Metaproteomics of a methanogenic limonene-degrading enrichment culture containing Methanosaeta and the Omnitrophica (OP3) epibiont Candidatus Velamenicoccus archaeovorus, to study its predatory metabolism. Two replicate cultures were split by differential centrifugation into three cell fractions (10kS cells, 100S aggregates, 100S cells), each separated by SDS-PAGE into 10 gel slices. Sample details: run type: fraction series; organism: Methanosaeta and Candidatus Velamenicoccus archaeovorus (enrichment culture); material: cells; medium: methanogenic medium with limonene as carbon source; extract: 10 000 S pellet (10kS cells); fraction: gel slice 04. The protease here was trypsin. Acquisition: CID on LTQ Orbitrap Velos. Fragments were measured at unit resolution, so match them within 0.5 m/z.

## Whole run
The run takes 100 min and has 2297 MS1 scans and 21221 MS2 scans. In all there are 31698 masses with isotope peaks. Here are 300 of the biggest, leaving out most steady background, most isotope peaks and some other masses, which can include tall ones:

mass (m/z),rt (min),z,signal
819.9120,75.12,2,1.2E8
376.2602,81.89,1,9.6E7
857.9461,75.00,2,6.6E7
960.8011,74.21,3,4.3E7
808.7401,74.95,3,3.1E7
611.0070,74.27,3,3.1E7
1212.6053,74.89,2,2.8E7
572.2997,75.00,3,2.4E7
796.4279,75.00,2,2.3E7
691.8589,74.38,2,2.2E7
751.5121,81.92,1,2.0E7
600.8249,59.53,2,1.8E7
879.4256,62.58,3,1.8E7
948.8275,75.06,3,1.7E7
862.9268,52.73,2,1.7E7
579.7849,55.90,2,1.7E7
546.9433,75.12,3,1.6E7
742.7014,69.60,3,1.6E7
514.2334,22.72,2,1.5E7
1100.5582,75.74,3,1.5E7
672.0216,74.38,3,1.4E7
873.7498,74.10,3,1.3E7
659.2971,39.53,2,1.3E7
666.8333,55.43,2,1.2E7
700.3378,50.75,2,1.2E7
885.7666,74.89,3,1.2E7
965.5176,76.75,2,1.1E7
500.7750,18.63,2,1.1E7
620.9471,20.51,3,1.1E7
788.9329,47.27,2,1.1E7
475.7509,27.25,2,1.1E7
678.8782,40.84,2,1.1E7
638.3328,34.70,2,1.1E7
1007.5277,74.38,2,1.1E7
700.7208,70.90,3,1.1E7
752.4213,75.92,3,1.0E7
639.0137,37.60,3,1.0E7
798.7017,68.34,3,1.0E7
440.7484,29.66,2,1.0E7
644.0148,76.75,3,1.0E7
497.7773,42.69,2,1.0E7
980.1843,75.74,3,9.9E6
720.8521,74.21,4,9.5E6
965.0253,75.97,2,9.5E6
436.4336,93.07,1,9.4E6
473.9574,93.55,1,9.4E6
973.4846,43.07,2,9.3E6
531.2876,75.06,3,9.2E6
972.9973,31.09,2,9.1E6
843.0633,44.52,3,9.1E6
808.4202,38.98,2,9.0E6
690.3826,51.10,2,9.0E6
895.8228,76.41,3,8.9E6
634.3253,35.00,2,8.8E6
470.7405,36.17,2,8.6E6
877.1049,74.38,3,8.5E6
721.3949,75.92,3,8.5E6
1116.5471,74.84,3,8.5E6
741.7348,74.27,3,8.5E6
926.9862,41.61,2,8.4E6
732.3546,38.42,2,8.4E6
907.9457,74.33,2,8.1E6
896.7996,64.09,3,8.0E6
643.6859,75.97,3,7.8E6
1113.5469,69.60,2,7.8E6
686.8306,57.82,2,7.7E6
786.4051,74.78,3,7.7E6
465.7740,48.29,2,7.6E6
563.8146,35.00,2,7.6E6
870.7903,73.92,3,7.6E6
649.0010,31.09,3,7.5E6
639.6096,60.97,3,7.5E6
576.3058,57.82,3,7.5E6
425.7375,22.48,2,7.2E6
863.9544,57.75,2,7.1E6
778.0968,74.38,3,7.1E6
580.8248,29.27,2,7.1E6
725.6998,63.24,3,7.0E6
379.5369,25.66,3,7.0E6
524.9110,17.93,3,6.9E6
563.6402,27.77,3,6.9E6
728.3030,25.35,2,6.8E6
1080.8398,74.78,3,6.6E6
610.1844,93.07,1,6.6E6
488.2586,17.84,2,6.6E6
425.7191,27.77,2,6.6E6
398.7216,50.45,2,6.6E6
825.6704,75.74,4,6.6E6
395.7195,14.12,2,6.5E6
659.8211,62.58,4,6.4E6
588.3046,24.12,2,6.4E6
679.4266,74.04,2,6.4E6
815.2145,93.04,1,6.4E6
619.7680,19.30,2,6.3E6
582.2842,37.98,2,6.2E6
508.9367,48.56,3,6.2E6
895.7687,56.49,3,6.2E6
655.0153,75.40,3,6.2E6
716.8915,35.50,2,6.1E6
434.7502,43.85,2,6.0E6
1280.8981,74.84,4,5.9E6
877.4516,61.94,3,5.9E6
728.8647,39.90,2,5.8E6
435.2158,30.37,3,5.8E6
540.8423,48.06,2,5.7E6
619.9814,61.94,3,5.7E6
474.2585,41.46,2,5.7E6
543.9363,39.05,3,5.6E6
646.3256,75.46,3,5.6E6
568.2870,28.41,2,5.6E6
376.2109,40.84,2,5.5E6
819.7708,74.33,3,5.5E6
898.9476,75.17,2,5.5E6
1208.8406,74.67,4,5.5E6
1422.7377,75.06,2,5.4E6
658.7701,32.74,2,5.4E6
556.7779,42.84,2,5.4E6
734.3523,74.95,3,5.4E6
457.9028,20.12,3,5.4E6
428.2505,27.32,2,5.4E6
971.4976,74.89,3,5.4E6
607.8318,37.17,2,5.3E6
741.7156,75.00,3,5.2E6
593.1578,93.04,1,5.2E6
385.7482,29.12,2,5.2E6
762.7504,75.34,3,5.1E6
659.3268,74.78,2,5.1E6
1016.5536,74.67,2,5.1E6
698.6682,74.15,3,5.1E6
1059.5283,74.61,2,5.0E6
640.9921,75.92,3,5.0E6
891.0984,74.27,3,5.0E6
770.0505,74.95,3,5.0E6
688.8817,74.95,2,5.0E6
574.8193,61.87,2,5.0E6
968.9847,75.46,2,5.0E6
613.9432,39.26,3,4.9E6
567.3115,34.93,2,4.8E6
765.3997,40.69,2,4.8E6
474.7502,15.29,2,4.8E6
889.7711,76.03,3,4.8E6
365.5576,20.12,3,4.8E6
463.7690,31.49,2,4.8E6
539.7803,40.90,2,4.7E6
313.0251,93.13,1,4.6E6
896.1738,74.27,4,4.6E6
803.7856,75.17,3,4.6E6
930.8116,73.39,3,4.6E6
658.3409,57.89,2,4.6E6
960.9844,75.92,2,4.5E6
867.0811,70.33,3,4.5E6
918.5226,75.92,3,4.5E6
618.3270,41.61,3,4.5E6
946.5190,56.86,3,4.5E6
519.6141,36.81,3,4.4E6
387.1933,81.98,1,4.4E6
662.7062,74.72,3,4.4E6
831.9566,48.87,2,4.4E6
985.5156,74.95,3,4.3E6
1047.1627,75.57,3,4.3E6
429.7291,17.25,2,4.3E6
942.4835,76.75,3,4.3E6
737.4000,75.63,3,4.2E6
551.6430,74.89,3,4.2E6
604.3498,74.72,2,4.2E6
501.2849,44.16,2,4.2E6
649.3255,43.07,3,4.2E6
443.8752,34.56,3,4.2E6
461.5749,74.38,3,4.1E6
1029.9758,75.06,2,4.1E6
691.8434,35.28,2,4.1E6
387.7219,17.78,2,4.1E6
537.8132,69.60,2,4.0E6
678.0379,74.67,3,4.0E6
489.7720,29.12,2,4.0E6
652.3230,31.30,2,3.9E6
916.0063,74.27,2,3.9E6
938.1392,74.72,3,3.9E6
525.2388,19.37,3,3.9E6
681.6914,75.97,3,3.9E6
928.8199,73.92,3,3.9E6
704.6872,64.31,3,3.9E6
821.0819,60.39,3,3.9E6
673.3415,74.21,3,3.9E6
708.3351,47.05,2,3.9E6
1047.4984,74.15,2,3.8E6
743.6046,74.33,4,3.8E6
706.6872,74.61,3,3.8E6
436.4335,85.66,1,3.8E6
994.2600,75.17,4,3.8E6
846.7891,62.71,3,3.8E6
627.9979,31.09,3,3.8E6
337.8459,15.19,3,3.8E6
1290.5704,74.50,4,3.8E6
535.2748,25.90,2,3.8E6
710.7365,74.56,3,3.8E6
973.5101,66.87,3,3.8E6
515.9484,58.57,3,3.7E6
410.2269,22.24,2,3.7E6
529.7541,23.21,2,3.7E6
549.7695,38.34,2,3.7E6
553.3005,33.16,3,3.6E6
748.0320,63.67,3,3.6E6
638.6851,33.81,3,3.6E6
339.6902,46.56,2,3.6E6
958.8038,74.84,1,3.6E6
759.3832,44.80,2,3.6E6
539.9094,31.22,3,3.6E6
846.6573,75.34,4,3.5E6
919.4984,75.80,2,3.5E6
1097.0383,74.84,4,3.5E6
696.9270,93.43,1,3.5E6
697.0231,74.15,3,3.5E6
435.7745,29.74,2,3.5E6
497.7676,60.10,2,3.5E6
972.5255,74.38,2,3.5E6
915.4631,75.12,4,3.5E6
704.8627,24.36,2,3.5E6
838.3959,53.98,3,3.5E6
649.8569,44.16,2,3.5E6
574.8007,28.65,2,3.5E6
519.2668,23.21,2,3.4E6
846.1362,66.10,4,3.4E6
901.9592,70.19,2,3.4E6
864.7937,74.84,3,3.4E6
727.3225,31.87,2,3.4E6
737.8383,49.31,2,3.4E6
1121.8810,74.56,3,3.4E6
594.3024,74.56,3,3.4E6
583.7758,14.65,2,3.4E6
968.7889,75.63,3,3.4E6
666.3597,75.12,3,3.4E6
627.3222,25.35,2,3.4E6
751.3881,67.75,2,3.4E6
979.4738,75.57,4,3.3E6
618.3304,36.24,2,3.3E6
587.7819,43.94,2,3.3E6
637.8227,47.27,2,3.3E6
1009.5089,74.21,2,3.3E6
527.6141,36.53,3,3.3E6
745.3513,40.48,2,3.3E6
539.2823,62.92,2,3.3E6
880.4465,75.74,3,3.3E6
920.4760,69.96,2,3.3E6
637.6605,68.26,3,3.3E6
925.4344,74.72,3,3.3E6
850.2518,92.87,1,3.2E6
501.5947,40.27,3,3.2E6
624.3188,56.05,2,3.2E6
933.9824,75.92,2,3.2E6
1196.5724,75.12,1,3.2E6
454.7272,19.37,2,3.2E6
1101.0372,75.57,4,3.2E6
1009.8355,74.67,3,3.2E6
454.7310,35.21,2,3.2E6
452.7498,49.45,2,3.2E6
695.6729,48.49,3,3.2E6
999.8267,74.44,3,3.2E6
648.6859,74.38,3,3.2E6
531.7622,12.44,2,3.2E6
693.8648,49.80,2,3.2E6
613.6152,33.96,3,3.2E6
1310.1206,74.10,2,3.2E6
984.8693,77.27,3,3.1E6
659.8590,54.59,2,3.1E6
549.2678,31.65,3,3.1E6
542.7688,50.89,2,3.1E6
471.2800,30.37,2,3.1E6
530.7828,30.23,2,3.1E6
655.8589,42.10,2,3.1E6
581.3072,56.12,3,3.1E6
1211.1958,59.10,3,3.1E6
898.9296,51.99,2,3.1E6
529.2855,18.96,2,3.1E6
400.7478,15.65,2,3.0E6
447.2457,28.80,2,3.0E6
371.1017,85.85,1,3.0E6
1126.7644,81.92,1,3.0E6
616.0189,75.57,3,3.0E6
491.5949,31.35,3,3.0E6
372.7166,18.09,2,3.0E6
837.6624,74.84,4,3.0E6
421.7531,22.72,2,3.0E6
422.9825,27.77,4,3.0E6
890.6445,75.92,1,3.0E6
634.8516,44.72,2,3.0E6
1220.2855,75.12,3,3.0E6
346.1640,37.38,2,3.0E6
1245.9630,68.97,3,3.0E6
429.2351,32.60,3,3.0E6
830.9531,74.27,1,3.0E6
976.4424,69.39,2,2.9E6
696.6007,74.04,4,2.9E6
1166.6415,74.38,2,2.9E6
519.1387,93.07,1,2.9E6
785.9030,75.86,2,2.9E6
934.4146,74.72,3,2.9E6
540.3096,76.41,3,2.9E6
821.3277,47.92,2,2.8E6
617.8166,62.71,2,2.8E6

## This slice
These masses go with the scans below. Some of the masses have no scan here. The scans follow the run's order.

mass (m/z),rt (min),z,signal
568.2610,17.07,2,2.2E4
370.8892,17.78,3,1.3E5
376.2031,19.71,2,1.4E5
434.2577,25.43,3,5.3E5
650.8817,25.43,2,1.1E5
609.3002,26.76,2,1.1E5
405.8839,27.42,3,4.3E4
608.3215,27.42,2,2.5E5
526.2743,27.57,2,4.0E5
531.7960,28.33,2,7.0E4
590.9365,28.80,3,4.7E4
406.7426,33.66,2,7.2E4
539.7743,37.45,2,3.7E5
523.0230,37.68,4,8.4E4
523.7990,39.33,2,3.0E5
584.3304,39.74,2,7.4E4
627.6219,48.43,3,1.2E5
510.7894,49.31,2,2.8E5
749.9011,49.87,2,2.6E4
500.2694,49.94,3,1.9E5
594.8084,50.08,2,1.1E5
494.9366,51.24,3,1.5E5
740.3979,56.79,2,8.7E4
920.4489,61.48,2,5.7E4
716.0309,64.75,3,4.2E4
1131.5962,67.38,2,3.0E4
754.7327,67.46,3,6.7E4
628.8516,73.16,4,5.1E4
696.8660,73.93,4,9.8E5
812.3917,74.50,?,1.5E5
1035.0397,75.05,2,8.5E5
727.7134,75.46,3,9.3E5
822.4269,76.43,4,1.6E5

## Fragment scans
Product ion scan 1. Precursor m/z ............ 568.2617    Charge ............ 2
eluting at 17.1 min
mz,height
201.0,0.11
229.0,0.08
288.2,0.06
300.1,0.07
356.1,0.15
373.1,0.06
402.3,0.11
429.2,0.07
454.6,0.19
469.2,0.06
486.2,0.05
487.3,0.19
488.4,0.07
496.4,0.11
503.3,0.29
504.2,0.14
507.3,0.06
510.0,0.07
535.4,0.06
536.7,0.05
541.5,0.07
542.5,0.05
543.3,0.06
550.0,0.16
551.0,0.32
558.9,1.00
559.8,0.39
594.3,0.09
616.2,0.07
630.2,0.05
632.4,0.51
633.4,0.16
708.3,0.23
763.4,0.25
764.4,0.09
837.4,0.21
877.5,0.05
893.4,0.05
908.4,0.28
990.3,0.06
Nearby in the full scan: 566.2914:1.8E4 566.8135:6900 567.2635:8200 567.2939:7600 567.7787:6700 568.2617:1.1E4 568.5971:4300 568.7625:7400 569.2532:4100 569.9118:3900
Peak identities: y(2)+ (288.2) | b(5)-NH3+ (356.1) | y(3)+ (402.3) | b(6)-NH3+ or y(9)-H2O++ (487.3) | y(9)++ (496.4) | y(4)+ (503.3) | b(6)+ (504.2) | precursor-H2O++ (558.9) | b(7)-NH3+ (616.2) | y(5)+ (632.4) | y(6)+ (763.4) | y(6)+ iso1 (764.4) | y(7)+ (877.5)
What it could be: {"SGGGNMETNIR": "99%"}

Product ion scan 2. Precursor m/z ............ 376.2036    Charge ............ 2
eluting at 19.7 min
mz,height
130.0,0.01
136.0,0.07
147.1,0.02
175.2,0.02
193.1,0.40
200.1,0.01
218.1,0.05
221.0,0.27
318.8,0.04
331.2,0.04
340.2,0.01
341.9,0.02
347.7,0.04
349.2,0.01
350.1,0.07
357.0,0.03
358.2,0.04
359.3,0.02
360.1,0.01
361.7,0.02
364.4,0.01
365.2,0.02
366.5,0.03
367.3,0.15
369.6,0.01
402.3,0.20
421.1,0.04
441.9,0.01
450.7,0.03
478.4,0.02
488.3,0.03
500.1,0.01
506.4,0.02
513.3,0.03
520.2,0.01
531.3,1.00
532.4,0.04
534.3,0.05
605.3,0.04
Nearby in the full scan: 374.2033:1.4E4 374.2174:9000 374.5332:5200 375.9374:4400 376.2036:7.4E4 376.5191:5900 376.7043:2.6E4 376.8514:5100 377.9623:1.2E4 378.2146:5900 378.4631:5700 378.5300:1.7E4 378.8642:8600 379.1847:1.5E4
Peak identities: immonium Y (136.0) | y(1)+ (147.1) | a(2)+ (193.1) | y(2)+ (218.1) | b(2)+ (221.0) | y(3)+ (331.2) | y(6)++ (347.7) | b(3)+ (350.1) | precursor-H2O++ (367.3) | y(4)+ (402.3) | b(4)+ (421.1) | y(5)-H2O+ (513.3) | y(5)+ (531.3) | y(5)+ iso1 (532.4) | b(5)+ (534.3) | b(6)+ (605.3)
What it could be: {"GYEALAK": "95%"}

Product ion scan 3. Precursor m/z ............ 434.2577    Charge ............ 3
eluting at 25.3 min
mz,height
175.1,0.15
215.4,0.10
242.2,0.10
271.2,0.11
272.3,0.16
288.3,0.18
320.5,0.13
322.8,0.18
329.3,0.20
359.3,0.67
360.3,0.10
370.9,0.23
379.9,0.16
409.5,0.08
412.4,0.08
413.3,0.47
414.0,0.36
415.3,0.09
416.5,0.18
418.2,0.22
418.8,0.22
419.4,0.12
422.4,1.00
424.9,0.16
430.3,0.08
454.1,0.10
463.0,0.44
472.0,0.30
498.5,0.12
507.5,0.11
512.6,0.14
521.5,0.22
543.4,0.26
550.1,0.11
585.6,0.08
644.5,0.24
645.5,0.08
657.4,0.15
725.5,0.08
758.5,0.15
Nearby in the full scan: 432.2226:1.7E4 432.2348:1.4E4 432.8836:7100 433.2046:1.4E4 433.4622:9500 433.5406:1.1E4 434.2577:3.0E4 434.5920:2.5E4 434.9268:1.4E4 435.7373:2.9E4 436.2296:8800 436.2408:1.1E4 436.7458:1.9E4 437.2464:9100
Peak identities: y(1)+ (175.1) | b(2)+ (242.2) | y(2)-NH3+ or a(3)+ (271.2) | y(5)++ (272.3) | y(2)+ (288.3) | b(6)-H2O++ (320.5) | y(6)++ (322.8) | b(6)++ (329.3) | y(3)+ (359.3) | y(3)+ iso1 (360.3) | b(7)-H2O++ (370.9) | b(7)++ (379.9) | y(4)-H2O+ (412.4) | y(4)-NH3+ (413.3) | y(4)+ (430.3) | b(9)-H2O++ (463.0) | b(9)++ (472.0) | b(10)-H2O++ (498.5) | b(10)++ (507.5) | y(10)-H2O++ (521.5) | y(5)+ (543.4) | y(11)-H2O++ (585.6) | y(6)+ (644.5) | y(6)+ iso1 (645.5) | b(6)+ (657.4) | b(7)+ (758.5)
What it could be: {"LKGQTETLAAIR": "99%"}

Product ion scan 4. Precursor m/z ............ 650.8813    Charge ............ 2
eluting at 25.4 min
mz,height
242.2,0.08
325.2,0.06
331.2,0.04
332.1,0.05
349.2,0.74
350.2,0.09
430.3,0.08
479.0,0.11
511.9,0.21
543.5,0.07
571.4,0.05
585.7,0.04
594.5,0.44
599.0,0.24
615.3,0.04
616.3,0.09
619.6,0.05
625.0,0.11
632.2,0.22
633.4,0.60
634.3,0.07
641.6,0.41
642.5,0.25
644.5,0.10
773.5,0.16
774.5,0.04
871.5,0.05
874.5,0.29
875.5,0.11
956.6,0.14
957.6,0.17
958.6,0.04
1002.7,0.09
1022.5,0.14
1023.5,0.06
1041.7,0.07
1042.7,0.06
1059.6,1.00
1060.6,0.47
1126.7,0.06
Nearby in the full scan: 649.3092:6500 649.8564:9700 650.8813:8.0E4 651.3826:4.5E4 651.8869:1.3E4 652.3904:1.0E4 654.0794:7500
Same neutral mass as scan 3, in a different charge state and at about the same time. Shared peaks include scan 3's b(2)+, y(4)+, y(5)+ and y(6)+.
Peak identities: b(2)+ (242.2) | y(4)+ (430.3) | y(5)+ (543.5) | y(11)++ (594.5) | precursor-H2O++ (641.6) | y(6)+ (644.5) | y(7)+ (773.5) | y(7)+ iso1 (774.5) | b(8)+ (871.5) | y(8)+ (874.5) | y(8)+ iso1 (875.5) | y(9)+ (1002.7) | y(10)-H2O+ (1041.7) | y(10)+ (1059.6) | y(10)+ iso1 (1060.6) | b(11)+ (1126.7)
What it could be: {"LKGQTETLAAIR": "99%"}

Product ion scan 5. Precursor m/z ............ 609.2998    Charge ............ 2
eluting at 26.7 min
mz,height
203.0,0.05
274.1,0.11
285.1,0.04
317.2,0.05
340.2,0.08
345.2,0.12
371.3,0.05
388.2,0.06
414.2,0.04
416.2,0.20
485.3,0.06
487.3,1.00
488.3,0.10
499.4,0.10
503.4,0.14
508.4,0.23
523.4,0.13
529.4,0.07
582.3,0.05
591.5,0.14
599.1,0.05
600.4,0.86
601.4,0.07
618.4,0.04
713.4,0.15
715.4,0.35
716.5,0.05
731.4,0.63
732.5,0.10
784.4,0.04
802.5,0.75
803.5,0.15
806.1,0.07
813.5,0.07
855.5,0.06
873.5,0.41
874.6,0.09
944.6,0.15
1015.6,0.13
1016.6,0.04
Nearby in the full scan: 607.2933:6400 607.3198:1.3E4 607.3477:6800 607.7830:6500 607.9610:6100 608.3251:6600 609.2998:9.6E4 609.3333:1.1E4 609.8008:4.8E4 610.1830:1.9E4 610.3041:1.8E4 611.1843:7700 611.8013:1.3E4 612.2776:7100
Peak identities: b(2)+ (203.0) | b(3)+ (274.1) | a(4)+ (317.2) | b(4)+ (345.2) | a(5)+ (388.2) | b(5)+ (416.2) | b(6)-H2O+ (485.3) | y(4)+ (487.3) | y(4)+ iso1 (488.3) | y(10)-H2O++ (499.4) | b(6)+ (503.4) | y(10)++ (508.4) | y(5)-H2O+ (582.3) | b(7)+ (618.4) | b(8)-H2O+ (713.4) | y(6)+ (715.4) | y(6)+ iso1 (716.5) | b(8)+ (731.4) | b(8)+ iso1 (732.5) | y(7)-H2O+ (784.4) | y(7)+ (802.5) | y(7)+ iso1 (803.5) | y(8)-H2O+ (855.5) | y(8)+ (873.5) | y(8)+ iso1 (874.6) | y(9)+ (944.6) | y(10)+ (1015.6) | y(10)+ iso1 (1016.6)
What it could be: {"AMAAASDLPNTR": "99%"}

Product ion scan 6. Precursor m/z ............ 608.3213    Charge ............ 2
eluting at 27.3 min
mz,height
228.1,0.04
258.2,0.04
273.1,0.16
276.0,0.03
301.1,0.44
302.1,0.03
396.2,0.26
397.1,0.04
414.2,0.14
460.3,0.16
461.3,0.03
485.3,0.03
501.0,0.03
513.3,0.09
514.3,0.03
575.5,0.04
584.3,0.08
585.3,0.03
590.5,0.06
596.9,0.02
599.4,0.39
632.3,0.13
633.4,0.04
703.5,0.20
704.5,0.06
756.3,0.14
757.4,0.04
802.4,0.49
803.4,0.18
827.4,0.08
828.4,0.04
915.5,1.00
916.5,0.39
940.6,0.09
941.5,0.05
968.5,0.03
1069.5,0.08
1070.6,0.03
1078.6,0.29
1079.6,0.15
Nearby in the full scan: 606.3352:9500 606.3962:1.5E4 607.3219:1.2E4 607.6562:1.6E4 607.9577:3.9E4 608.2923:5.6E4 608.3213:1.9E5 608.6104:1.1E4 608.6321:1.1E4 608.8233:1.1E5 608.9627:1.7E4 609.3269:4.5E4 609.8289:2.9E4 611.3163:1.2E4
Peak identities: y(2)-H2O+ (258.2) | a(2)+ (273.1) | y(2)+ (276.0) | b(2)+ (301.1) | b(3)-H2O+ (396.2) | b(3)-H2O+ iso1 (397.1) | b(3)+ (414.2) | y(4)+ (460.3) | y(4)+ iso1 (461.3) | a(4)+ (485.3) | b(4)+ (513.3) | b(4)+ iso1 (514.3) | b(5)+ (584.3) | b(5)+ iso1 (585.3) | precursor-H2O++ (599.4) | y(6)+ (632.3) | y(6)+ iso1 (633.4) | y(7)+ (703.5) | y(7)+ iso1 (704.5) | b(7)+ (756.3) | b(7)+ iso1 (757.4) | y(8)+ (802.4) | y(8)+ iso1 (803.4) | b(8)+ (827.4) | b(8)+ iso1 (828.4) | y(9)+ (915.5) | y(9)+ iso1 (916.5) | b(9)+ (940.6) | b(9)+ iso1 (941.5) | b(10)+ (1069.5) | b(10)+ iso1 (1070.6) | y(10)+ (1078.6) | y(10)+ iso1 (1079.6)
What it could be: {"HYIVAGDAIEK": "99%"}

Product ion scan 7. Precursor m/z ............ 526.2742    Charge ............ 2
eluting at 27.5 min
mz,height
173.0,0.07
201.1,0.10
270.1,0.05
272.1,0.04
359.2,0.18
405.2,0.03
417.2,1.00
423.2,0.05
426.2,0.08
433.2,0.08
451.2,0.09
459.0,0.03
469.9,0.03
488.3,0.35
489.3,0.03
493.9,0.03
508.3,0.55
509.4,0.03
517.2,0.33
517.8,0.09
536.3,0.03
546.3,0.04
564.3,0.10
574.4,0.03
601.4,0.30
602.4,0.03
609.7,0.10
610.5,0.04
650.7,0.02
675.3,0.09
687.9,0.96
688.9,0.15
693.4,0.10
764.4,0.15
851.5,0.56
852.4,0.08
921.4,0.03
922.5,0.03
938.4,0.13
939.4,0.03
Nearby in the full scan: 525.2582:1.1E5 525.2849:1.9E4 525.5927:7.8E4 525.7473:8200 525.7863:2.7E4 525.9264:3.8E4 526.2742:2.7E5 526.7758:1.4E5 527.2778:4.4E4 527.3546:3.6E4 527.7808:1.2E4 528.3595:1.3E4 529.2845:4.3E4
Peak identities: a(2)+ (173.0) | b(2)+ (201.1) | b(3)-H2O+ (270.1) | y(2)+ (272.1) | y(3)+ (359.2) | y(7)-H2O++ (417.2) | a(4)+ (423.2) | y(7)++ (426.2) | b(4)-H2O+ (433.2) | b(4)+ (451.2) | y(8)++ (469.9) | y(4)+ (488.3) | y(4)+ iso1 (489.3) | precursor-H2O++ (517.2) | a(5)+ (536.3) | b(5)-H2O+ (546.3) | b(5)+ (564.3) | y(5)+ (601.4) | y(5)+ iso1 (602.4) | b(6)-H2O+ (675.3) | b(6)+ (693.4) | y(6)+ (764.4) | y(7)+ (851.5) | y(7)+ iso1 (852.4) | y(8)-NH3+ (921.4) | y(8)+ (938.4) | y(8)+ iso1 (939.4)
What it could be: {"ISSYIESPR": "99%"}

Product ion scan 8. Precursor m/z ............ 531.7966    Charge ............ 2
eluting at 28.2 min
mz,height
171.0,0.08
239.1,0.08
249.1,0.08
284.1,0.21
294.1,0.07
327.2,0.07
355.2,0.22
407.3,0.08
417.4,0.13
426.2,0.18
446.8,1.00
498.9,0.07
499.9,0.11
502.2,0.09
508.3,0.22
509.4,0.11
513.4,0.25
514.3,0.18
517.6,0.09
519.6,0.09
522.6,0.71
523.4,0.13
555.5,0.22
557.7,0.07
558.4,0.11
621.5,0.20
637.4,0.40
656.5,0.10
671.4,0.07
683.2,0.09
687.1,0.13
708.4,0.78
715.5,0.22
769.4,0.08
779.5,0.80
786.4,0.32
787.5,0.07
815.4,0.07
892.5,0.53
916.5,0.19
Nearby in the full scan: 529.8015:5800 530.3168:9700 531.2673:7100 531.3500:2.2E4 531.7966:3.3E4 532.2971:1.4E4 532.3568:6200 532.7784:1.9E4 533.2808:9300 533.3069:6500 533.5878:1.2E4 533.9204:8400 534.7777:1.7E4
Peak identities: b(2)+ (171.0) | b(3)+ (284.1) | y(2)+ (294.1) | a(4)+ (327.2) | b(4)+ (355.2) | y(3)+ (407.3) | b(5)+ (426.2) | y(8)++ (446.8) | y(4)+ (508.3) | precursor-H2O++ (522.6) | b(6)+ (555.5) | y(5)+ (637.4) | b(7)+ (656.5) | y(6)+ (708.4) | b(8)+ (769.4) | y(7)+ (779.5) | y(8)+ (892.5) | b(9)+ (916.5)
What it could be: {"AVIAAETLM[Oxidation]K": "99%"}

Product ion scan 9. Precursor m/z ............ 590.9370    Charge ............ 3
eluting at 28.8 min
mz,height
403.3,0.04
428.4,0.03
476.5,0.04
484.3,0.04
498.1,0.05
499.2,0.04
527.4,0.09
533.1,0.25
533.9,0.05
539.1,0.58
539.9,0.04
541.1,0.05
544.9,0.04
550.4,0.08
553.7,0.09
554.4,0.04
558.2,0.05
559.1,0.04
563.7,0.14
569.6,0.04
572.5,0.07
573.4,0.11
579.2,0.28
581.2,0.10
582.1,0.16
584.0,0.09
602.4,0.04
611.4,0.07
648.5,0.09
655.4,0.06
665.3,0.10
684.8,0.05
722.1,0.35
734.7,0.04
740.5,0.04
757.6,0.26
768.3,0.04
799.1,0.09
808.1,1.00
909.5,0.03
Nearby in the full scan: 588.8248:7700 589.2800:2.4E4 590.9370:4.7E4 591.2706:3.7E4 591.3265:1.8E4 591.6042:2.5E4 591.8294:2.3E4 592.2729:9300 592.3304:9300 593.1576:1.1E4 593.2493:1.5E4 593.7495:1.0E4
Peak identities: y(3)+ (403.3) | y(13)+++ (539.1) | y(4)+ (550.4) | b(10)++ (553.7) | y(9)++ (584.0) | b(11)++ (611.4) | y(10)++ (648.5) | y(5)+ (665.3) | b(12)++ (684.8) | y(11)++ (722.1) | y(12)++ (757.6) | b(14)++ or y(13)-H2O++ (799.1) | y(13)++ (808.1) | y(7)+ (909.5)
What it could be: {"GVTAM[Oxidation]ETRDEDFVER": "99%"}

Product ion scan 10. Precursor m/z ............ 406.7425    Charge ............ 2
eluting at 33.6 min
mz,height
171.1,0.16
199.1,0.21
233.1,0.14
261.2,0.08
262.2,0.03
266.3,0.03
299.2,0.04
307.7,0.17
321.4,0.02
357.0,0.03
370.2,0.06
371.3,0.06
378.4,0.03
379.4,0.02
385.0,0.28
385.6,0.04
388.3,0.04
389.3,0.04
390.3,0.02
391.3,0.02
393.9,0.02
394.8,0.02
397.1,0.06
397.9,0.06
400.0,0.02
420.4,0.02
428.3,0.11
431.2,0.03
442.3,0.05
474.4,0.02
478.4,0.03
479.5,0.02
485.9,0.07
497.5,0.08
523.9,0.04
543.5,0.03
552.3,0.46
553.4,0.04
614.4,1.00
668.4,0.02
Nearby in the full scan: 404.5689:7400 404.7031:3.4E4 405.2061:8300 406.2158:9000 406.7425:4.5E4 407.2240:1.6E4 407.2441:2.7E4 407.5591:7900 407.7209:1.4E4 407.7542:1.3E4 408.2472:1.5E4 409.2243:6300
Peak identities: a(2)+ (171.1) | b(2)+ (199.1) | y(5)++ (307.7) | y(3)+ (371.3) | y(4)+ (428.3) | b(4)+ (442.3) | y(5)+ (614.4)
What it could be: {"VVWGPVR": "98%"}

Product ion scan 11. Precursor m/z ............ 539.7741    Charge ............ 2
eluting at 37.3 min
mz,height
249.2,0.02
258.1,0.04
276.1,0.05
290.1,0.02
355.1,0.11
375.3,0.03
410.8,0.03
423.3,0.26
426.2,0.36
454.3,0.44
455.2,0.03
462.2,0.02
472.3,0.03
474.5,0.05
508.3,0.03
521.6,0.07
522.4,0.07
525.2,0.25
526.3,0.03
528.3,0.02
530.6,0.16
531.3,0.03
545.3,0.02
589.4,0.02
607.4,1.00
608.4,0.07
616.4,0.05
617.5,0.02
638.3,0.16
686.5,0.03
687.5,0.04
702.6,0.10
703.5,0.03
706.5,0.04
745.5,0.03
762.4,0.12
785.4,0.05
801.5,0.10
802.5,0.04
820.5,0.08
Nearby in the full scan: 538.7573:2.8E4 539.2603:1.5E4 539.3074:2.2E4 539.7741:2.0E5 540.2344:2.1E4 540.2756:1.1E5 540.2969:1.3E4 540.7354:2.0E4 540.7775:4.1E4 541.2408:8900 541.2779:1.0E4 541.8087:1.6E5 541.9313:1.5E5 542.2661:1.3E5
Peak identities: y(2)-H2O+ (258.1) | y(2)+ (276.1) | b(3)-H2O+ (355.1) | y(7)++ (410.8) | y(3)+ (423.3) | b(4)-H2O+ (454.3) | b(4)+ (472.3) | b(5)-H2O+ (525.2) | precursor-H2O++ (530.6) | y(5)-H2O+ (589.4) | y(5)+ (607.4) | y(5)+ iso1 (608.4) | b(6)-H2O+ (638.3) | y(6)+ (706.5) | b(7)-H2O+ (785.4) | y(7)+ (820.5)
What it could be: {"EENVALFEK": "95%"}

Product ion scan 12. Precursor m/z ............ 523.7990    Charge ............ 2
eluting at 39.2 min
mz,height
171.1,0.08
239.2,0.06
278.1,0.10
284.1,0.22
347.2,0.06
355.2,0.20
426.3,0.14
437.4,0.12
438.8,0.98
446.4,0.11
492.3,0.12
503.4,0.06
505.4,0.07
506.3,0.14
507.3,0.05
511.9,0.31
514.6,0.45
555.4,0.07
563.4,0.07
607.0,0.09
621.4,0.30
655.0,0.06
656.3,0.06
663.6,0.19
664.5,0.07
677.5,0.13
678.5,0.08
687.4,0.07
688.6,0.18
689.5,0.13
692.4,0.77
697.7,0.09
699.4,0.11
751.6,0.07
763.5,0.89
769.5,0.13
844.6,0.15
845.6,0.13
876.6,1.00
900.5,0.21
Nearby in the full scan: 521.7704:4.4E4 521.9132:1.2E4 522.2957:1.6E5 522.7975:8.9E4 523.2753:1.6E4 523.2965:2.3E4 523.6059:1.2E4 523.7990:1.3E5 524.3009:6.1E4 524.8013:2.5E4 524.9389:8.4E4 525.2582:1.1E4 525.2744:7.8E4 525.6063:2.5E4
Relative to scan 8, the neutral mass is about 16.00 Da lighter. Shared peaks include scan 8's b(2)+, b(3)+, b(4)+, b(5)+, b(6)+, b(7)+ and b(8)+. Moved by the same mass: that scan's b(9)+ to 900.5, y(2)+ to 278.1, y(4)+ to 492.3, y(5)+ to 621.4, y(6)+ to 692.4.
Peak identities: b(2)+ (171.1) | y(2)+ (278.1) | b(3)+ (284.1) | b(4)+ (355.2) | b(5)+ (426.3) | y(8)++ (438.8) | y(4)+ (492.3) | precursor-H2O++ (514.6) | b(6)+ (555.4) | y(5)+ (621.4) | b(7)+ (656.3) | y(6)+ (692.4) | y(7)+ (763.5) | b(8)+ (769.5) | y(8)+ (876.6) | b(9)+ (900.5)
What it could be: {"AVIAAETLMK": "99%"}

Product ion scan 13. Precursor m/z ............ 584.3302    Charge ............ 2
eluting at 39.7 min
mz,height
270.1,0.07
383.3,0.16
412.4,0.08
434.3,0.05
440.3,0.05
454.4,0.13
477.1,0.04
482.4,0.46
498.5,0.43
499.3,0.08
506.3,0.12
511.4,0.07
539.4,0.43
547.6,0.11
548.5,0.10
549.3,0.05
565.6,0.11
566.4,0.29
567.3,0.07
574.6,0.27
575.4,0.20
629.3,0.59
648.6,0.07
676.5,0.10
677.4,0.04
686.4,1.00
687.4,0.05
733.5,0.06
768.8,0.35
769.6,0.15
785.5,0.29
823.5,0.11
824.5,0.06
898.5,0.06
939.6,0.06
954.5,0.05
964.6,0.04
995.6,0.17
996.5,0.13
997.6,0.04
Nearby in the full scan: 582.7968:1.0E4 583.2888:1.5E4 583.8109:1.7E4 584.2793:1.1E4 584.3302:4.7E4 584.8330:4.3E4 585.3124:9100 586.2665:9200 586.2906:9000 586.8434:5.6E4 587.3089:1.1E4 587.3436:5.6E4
Peak identities: b(3)+ (270.1) | b(4)+ (383.3) | a(5)+ (454.4) | b(5)+ (482.4) | y(10)++ (506.3) | b(6)+ (539.4) | y(6)+ (629.3) | y(7)+ (686.4) | y(7)+ iso1 (687.4) | b(8)+ (733.5) | y(8)+ (785.5) | y(9)+ (898.5) | b(10)+ (964.6)
What it could be: {"GVLLVGPPGC[Propionamide]GK": "99%"}

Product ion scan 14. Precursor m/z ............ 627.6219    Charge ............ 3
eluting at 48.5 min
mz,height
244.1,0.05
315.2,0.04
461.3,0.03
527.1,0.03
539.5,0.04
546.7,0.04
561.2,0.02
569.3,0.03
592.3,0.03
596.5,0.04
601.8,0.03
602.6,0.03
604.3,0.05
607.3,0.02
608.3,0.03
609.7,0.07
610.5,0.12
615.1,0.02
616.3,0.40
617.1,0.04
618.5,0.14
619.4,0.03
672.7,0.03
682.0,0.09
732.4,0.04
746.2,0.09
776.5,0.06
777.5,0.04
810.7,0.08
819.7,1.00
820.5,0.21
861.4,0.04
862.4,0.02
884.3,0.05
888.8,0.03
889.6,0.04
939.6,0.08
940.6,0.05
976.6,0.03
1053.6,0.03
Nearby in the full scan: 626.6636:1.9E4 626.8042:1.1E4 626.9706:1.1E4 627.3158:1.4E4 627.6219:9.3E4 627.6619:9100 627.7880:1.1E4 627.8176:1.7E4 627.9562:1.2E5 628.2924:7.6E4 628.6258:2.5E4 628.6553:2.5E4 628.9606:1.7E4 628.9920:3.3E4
Peak identities: b(2)+ (244.1) | y(8)++ (539.5) | y(4)+ (604.3) | b(5)+ (616.3) | y(11)++ (682.0) | y(5)+ (732.4) | y(12)++ (746.2) | y(13)-H2O++ (810.7) | y(13)++ (819.7) | y(6)+ (861.4) | y(6)+ iso1 (862.4) | y(7)+ (976.6)
What it could be: {"NEFKPGMTDEQFFYK": "99%"}

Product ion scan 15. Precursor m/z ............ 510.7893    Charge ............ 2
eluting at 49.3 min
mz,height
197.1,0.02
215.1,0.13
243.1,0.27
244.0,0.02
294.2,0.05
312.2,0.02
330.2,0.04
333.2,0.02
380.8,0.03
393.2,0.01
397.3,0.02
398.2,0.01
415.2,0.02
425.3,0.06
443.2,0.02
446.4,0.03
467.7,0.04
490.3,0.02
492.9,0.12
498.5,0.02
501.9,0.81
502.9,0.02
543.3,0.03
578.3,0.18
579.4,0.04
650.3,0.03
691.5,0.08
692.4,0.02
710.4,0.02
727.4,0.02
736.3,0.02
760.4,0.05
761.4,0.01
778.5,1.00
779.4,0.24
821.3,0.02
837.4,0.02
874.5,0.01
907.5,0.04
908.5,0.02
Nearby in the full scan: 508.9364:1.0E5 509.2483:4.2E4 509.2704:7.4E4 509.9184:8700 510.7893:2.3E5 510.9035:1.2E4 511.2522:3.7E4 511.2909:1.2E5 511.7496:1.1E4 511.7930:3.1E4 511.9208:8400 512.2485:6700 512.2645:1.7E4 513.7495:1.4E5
Peak identities: a(2)+ (215.1) | b(2)+ (243.1) | y(2)+ (294.2) | b(3)+ (330.2) | y(7)-H2O++ (380.8) | y(3)+ (393.2) | b(4)-H2O+ (425.3) | b(4)+ (443.2) | precursor-H2O++ (501.9) | y(5)+ (578.3) | y(5)+ iso1 (579.4) | y(6)+ (691.5) | y(6)+ iso1 (692.4) | b(7)+ (727.4) | y(7)-H2O+ (760.4) | y(7)+ (778.5) | y(7)+ iso1 (779.4) | b(8)+ (874.5) | y(8)+ (907.5) | y(8)+ iso1 (908.5)
What it could be: {"LESIANVFK": "99%"}

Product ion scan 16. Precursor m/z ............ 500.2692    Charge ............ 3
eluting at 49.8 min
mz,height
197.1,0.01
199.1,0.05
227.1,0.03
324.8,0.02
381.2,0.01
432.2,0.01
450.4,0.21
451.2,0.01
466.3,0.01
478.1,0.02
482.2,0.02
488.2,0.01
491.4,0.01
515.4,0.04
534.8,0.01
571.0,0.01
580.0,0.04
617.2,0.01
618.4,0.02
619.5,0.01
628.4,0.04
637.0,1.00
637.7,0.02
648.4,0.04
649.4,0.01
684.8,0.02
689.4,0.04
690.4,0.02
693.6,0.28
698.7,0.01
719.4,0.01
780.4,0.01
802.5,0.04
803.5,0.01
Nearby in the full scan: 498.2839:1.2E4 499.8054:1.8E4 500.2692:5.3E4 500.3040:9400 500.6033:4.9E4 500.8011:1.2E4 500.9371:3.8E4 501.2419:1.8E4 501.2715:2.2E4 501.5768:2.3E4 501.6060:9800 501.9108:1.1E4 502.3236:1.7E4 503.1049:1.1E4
Peak identities: a(2)+ (199.1) | b(2)+ (227.1) | y(5)++ (324.8) | y(8)++ (515.4) | y(9)++ (580.0) | y(10)++ (637.0) | y(5)+ (648.4) | y(5)+ iso1 (649.4) | y(11)++ (693.6)
What it could be: {"ILNEFYAPFKEK": "99%"}

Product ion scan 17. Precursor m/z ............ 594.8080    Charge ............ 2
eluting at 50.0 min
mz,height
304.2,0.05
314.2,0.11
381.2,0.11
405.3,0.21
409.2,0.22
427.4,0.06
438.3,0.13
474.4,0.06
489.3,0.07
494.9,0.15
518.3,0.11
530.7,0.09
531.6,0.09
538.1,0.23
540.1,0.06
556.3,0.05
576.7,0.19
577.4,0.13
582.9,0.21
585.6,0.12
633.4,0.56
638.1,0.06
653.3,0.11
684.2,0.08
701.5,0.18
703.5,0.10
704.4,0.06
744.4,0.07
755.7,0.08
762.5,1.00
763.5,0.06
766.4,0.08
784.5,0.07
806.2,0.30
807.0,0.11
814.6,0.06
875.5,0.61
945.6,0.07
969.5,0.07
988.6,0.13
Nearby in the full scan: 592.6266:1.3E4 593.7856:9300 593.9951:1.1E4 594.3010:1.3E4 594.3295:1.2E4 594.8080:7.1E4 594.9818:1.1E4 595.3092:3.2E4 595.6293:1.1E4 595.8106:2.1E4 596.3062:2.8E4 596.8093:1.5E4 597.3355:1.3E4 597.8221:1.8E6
Peak identities: y(2)+ (304.2) | b(3)+ (314.2) | y(3)+ (405.3) | b(4)-H2O+ (409.2) | b(4)+ (427.4) | y(7)++ (438.3) | y(8)++ (494.9) | y(4)+ (518.3) | y(9)++ (530.7) | b(5)+ (556.3) | y(5)+ (633.4) | b(6)-H2O+ (653.3) | y(6)-H2O+ (744.4) | y(6)+ (762.5) | y(6)+ iso1 (763.5) | b(7)-H2O+ (766.4) | b(7)+ (784.5) | y(7)+ (875.5) | y(8)+ (988.6)
What it could be: {"EAIIEDLTER": "99%"}

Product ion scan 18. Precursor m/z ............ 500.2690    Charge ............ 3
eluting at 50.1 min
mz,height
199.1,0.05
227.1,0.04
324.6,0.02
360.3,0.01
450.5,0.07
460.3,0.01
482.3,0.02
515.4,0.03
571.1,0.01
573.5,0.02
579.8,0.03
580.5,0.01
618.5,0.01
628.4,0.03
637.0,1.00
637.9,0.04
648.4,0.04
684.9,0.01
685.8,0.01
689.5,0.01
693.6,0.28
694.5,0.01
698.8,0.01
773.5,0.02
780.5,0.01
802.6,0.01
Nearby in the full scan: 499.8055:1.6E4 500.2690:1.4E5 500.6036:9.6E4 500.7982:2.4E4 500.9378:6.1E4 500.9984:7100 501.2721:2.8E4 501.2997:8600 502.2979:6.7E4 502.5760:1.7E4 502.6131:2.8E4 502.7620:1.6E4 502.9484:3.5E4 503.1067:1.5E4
The same precursor as scan 16 and at about the same time. Shared peaks include scan 16's b(2)+, y(5)+, y(8)++, y(9)++, y(10)++ and y(11)++.
Peak identities: a(2)+ (199.1) | b(2)+ (227.1) | y(8)++ (515.4) | y(9)++ (579.8) | y(10)++ (637.0) | y(5)+ (648.4) | y(11)++ (693.6)
What it could be: {"ILNEFYAPFKEK": "99%"}

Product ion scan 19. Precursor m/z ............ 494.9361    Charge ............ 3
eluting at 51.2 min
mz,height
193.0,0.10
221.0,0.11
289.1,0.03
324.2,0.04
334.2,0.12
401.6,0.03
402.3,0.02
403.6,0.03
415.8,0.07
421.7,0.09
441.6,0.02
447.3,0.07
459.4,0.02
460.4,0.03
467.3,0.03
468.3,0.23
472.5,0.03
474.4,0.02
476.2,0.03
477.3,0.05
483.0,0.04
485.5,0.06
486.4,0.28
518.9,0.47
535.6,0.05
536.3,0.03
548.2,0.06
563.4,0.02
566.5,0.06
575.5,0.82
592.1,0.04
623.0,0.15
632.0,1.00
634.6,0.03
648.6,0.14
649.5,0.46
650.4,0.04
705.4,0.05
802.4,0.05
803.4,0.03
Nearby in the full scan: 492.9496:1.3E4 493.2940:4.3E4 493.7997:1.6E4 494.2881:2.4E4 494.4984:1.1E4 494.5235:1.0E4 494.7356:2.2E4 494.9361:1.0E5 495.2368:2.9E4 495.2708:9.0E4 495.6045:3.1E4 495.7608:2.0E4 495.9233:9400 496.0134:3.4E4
Peak identities: a(2)+ (193.0) | b(2)+ (221.0) | b(3)+ (334.2) | y(11)+++ (421.7) | b(4)+ (447.3) | y(8)++ (468.3) | y(9)++ (518.9) | b(5)+ (548.2) | y(4)+ (563.4) | y(10)++ (575.5) | y(11)-H2O++ (623.0) | y(11)++ (632.0)
What it could be: {"GYLLTGDEAFLKR": "99%"}

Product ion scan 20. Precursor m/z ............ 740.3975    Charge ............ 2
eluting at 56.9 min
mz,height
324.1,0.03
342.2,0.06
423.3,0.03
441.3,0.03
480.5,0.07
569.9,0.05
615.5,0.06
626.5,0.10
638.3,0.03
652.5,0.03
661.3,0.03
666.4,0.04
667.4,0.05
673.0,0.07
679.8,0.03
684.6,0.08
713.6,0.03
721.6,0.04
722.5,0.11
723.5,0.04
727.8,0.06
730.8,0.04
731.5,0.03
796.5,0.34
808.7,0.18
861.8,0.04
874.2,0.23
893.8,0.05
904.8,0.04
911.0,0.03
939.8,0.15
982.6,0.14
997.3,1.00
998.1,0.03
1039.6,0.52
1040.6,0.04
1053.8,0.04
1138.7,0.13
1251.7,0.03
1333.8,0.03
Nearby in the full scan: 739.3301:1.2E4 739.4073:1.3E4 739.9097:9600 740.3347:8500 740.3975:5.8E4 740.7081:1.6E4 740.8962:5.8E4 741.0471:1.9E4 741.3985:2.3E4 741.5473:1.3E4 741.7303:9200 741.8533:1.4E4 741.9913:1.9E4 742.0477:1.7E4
Peak identities: b(3)-H2O+ (324.1) | b(3)+ (342.2) | b(4)-H2O+ (423.3) | b(4)+ (441.3) | b(5)-H2O+ (480.5) | y(11)++ (569.9) | y(12)++ (626.5) | y(6)+ (652.5) | b(6)-H2O+ (666.4) | b(6)+ (684.6) | y(7)-H2O+ (721.6) | y(7)-NH3+ (722.5) | precursor-H2O++ (731.5) | y(8)+ (796.5) | y(9)+ (982.6) | y(10)+ (1039.6) | y(10)+ iso1 (1040.6) | y(11)+ (1138.7) | y(12)+ (1251.7)
What it could be: {"EVLVGWGSTYGALK": "99%"}

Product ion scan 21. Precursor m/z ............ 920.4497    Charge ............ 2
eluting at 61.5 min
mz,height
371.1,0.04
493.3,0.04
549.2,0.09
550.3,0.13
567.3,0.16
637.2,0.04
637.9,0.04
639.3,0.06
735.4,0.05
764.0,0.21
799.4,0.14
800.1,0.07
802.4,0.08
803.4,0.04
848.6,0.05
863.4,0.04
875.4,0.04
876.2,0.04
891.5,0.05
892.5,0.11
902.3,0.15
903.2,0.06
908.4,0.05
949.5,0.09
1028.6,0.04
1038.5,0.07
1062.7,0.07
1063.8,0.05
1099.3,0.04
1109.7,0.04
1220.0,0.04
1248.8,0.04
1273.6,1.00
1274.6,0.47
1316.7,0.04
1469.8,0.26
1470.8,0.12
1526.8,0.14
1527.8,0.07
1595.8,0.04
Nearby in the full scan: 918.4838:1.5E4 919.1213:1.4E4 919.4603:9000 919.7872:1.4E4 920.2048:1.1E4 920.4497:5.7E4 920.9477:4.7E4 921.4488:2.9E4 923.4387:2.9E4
Peak identities: -
What it could be: unassigned

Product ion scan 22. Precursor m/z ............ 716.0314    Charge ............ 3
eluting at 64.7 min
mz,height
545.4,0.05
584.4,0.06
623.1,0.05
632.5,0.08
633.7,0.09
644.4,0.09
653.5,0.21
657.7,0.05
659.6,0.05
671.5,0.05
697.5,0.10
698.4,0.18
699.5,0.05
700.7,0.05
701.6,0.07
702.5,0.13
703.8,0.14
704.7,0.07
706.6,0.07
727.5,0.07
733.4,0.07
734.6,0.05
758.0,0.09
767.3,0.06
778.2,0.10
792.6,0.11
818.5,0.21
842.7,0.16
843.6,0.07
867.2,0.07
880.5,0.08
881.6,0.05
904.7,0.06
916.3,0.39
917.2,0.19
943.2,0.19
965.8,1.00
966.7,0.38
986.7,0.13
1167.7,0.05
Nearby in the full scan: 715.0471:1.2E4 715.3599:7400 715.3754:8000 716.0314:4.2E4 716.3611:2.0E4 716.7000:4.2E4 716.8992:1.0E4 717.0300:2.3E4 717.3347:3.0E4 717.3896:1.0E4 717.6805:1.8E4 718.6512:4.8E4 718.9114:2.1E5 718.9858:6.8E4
Peak identities: y(5)+ (545.4) | b(13)++ (584.4) | y(6)+ (632.5) | b(14)++ (633.7) | b(15)-H2O++ (698.4) | y(7)+ (733.4) | b(16)++ (758.0) | b(17)-H2O++ (792.6) | y(16)-H2O++ (818.5) | y(8)+ (880.5) | y(8)+ iso1 (881.6) | y(18)++ (904.7) | b(21)++ (986.7) | b(13)+ (1167.7)
What it could be: {"GLPAGPGAAC[Propionamide]GMIVFTSADAIR": "90%"}

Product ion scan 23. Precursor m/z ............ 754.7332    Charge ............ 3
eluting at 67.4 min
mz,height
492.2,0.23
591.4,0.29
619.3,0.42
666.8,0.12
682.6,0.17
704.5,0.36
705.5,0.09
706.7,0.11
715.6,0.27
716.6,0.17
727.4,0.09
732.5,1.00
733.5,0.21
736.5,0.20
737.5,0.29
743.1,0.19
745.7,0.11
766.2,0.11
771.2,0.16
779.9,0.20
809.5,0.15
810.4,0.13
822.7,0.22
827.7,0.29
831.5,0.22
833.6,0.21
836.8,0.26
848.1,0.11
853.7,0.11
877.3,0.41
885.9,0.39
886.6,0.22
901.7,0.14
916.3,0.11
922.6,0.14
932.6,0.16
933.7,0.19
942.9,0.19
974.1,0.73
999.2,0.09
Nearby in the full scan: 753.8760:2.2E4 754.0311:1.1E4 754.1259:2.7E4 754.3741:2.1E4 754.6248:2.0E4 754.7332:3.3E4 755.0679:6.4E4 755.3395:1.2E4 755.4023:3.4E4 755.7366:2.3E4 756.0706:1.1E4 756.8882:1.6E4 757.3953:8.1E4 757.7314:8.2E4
Peak identities: b(5)+ (492.2) | b(6)+ (591.4) | y(6)+ (619.3) | b(7)+ (704.5) | b(7)+ iso1 (705.5) | y(14)++ (715.6) | y(7)+ (732.5) | y(7)+ iso1 (733.5) | b(15)++ (766.2) | y(15)++ (779.9) | b(16)++ (822.7) | y(8)+ (831.5) | b(8)+ (833.6) | y(16)++ (836.8) | y(17)++ (885.9) | y(9)+ (932.6) | y(18)++ (942.9)
What it could be: {"SGAYIVIEPTEGLTVIDVNSGK": "90%"}

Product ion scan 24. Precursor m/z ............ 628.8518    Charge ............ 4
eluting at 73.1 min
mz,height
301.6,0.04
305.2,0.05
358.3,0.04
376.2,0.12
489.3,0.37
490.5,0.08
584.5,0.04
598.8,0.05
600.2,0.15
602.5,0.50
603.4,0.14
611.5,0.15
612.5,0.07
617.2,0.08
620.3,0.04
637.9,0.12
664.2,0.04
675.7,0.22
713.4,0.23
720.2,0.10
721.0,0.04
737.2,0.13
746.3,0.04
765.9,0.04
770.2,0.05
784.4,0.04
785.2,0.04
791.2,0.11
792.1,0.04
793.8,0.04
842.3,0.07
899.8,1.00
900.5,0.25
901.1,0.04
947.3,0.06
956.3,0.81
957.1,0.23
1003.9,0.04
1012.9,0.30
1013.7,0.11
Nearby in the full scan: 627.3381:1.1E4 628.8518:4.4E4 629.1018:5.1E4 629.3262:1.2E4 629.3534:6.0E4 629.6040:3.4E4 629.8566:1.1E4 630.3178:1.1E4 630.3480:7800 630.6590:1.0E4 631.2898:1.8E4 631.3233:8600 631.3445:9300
Peak identities: y(3)+ (305.2) | y(4)+ (376.2) | y(5)+ (489.3) | y(5)+ iso1 (490.5) | y(6)-H2O+ (584.5) | b(10)++ (598.8) | b(15)+++ (600.2) | y(6)+ (602.5) | y(6)+ iso1 (603.4) | b(16)+++ (637.9) | b(17)+++ (675.7) | b(18)+++ (713.4) | b(12)++ (720.2) | y(13)++ (737.2) | y(14)++ (793.8) | b(14)++ (842.3) | b(15)++ (899.8) | b(16)++ (956.3) | b(17)++ (1012.9)
What it could be: {"VKEQITDILRLEEDDILLASAK": "98%"}

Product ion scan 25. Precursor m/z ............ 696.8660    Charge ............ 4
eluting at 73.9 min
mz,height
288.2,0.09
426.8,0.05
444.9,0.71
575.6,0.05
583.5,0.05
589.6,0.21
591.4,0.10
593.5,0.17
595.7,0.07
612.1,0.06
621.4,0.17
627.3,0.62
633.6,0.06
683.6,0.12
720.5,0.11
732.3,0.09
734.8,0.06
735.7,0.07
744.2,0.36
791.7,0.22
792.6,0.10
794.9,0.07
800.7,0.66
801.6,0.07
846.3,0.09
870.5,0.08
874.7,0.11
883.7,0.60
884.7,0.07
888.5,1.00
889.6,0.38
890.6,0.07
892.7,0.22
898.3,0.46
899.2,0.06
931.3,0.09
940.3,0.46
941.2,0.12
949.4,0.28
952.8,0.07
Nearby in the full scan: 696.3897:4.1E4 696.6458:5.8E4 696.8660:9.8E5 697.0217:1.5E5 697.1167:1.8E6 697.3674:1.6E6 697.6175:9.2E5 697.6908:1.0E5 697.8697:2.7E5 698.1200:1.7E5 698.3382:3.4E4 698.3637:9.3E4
Peak identities: -
What it could be: no peptide assigned

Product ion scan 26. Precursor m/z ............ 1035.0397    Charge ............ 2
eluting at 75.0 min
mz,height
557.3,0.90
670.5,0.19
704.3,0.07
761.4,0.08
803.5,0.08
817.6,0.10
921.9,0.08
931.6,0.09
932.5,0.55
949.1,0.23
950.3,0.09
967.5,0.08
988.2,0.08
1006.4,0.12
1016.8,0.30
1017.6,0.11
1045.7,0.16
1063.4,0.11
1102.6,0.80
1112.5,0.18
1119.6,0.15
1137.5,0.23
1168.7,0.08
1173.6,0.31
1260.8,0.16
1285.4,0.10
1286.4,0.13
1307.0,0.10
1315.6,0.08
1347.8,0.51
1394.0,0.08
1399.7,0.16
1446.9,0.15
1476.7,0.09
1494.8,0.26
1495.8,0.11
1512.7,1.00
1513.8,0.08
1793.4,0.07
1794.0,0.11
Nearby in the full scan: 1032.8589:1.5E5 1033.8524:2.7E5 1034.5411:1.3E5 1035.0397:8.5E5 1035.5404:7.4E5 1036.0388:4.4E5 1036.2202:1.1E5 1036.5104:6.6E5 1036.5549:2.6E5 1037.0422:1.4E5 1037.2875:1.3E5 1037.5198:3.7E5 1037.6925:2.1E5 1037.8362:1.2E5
Peak identities: y(5)+ (557.3) | y(6)+ (670.5) | b(6)-H2O+ (704.3) | y(7)+ (817.6) | y(8)+ (932.5) | b(9)+ (967.5) | b(10)-H2O+ (1006.4) | y(9)+ (1045.7) | y(10)+ (1102.6) | b(11)-H2O+ (1119.6) | b(11)+ (1137.5) | y(11)+ (1173.6) | y(12)+ (1260.8) | y(13)+ (1347.8) | b(13)+ (1399.7) | y(14)+ (1446.9) | b(14)-H2O+ (1494.8) | b(14)+ (1512.7) | b(14)+ iso1 (1513.8) | b(17)+ (1794.0)
What it could be: {"NYMTLVSSAGIDFLPAITR": "99%"}

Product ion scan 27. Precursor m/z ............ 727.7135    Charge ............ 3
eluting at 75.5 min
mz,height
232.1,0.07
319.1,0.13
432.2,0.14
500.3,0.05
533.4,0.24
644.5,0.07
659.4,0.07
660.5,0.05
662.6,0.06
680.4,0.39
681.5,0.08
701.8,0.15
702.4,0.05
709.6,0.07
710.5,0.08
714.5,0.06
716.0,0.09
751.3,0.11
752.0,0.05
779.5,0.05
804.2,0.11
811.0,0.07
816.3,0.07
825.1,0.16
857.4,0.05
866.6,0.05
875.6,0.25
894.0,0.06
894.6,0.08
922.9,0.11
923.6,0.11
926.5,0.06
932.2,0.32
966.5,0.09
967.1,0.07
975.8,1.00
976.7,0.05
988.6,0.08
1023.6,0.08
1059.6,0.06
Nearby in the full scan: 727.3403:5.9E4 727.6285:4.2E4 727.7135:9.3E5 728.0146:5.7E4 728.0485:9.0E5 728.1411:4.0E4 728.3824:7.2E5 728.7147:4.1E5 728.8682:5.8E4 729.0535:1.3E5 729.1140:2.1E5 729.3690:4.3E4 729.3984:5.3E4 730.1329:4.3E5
Peak identities: y(2)+ (232.1) | y(3)+ (319.1) | y(4)+ (432.2) | b(4)+ (500.3) | y(5)+ (533.4) | b(11)++ (644.5) | y(6)+ (680.4) | y(6)+ iso1 (681.5) | b(12)++ (701.8) | y(13)-H2O++ (710.5) | b(13)++ (751.3) | y(7)+ (779.5) | b(14)++ (825.1) | b(15)-H2O++ (866.6) | b(15)++ (875.6) | y(8)+ (894.6) | b(16)++ (932.2) | b(17)-H2O++ (966.5) | b(17)++ (975.8) | b(8)+ (988.6) | y(9)+ (1023.6) | b(9)+ (1059.6)
What it could be: {"ELEKPFLMAVEDVFTISGR": "99%"}

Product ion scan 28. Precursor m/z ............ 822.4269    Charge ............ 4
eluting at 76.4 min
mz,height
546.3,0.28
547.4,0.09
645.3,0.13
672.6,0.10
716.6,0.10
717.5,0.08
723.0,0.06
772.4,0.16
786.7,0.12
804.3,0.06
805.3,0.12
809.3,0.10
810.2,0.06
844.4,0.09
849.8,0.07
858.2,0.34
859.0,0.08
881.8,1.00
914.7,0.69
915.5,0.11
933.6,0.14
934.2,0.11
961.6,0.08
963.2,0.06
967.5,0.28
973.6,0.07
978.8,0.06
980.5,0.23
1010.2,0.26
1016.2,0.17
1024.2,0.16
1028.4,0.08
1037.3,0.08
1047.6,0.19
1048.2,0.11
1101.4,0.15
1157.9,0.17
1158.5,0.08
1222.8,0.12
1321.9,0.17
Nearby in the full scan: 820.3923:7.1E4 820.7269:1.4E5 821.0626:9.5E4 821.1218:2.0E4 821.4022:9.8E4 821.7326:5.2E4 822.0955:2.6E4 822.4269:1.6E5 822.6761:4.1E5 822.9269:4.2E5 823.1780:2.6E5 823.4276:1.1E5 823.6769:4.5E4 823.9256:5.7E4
Peak identities: y(6)+ (546.3) | y(6)+ iso1 (547.4) | y(7)+ (645.3) | y(13)++ (672.6) | y(8)+ (716.6) | y(9)+ (844.4) | y(17)++ (858.2) | y(18)++ (914.7) | y(27)+++ (961.6) | y(10)+ (973.6) | y(19)++ (978.8) | y(28)+++ (1016.2) | b(18)++ (1037.3) | b(19)++ (1101.4) | b(20)++ (1157.9) | b(9)+ (1158.5) | b(23)++ (1321.9)
What it could be: {"LQYEFFTQTATQLADSVEKIEQAVGTGLAK": "90%"}

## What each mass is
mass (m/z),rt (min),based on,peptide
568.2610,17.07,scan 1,SGGGNMETNIR
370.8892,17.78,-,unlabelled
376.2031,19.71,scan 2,GYEALAK
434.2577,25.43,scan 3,LKGQTETLAAIR
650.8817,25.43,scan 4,LKGQTETLAAIR
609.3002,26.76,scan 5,AMAAASDLPNTR
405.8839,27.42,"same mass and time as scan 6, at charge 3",HYIVAGDAIEK
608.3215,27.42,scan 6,HYIVAGDAIEK
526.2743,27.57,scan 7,ISSYIESPR
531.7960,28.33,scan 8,AVIAAETLM[Oxidation]K
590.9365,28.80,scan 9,GVTAM[Oxidation]ETRDEDFVER
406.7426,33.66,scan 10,VVWGPVR
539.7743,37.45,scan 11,EENVALFEK
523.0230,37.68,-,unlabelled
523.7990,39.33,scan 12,AVIAAETLMK
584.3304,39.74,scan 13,GVLLVGPPGC[Propionamide]GK
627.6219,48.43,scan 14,NEFKPGMTDEQFFYK
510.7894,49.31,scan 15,LESIANVFK
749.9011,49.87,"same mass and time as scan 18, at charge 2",ILNEFYAPFKEK
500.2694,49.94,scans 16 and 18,ILNEFYAPFKEK
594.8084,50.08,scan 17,EAIIEDLTER
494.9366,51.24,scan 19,GYLLTGDEAFLKR
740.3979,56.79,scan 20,EVLVGWGSTYGALK
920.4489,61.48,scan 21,unlabelled
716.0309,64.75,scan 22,GLPAGPGAAC[Propionamide]GMIVFTSADAIR
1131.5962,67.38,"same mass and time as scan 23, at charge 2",SGAYIVIEPTEGLTVIDVNSGK
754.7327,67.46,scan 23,SGAYIVIEPTEGLTVIDVNSGK
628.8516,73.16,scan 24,VKEQITDILRLEEDDILLASAK
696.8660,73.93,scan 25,unlabelled
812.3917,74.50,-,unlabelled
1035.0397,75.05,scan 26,NYMTLVSSAGIDFLPAITR
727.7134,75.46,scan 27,ELEKPFLMAVEDVFTISGR
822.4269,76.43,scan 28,LQYEFFTQTATQLADSVEKIEQAVGTGLAK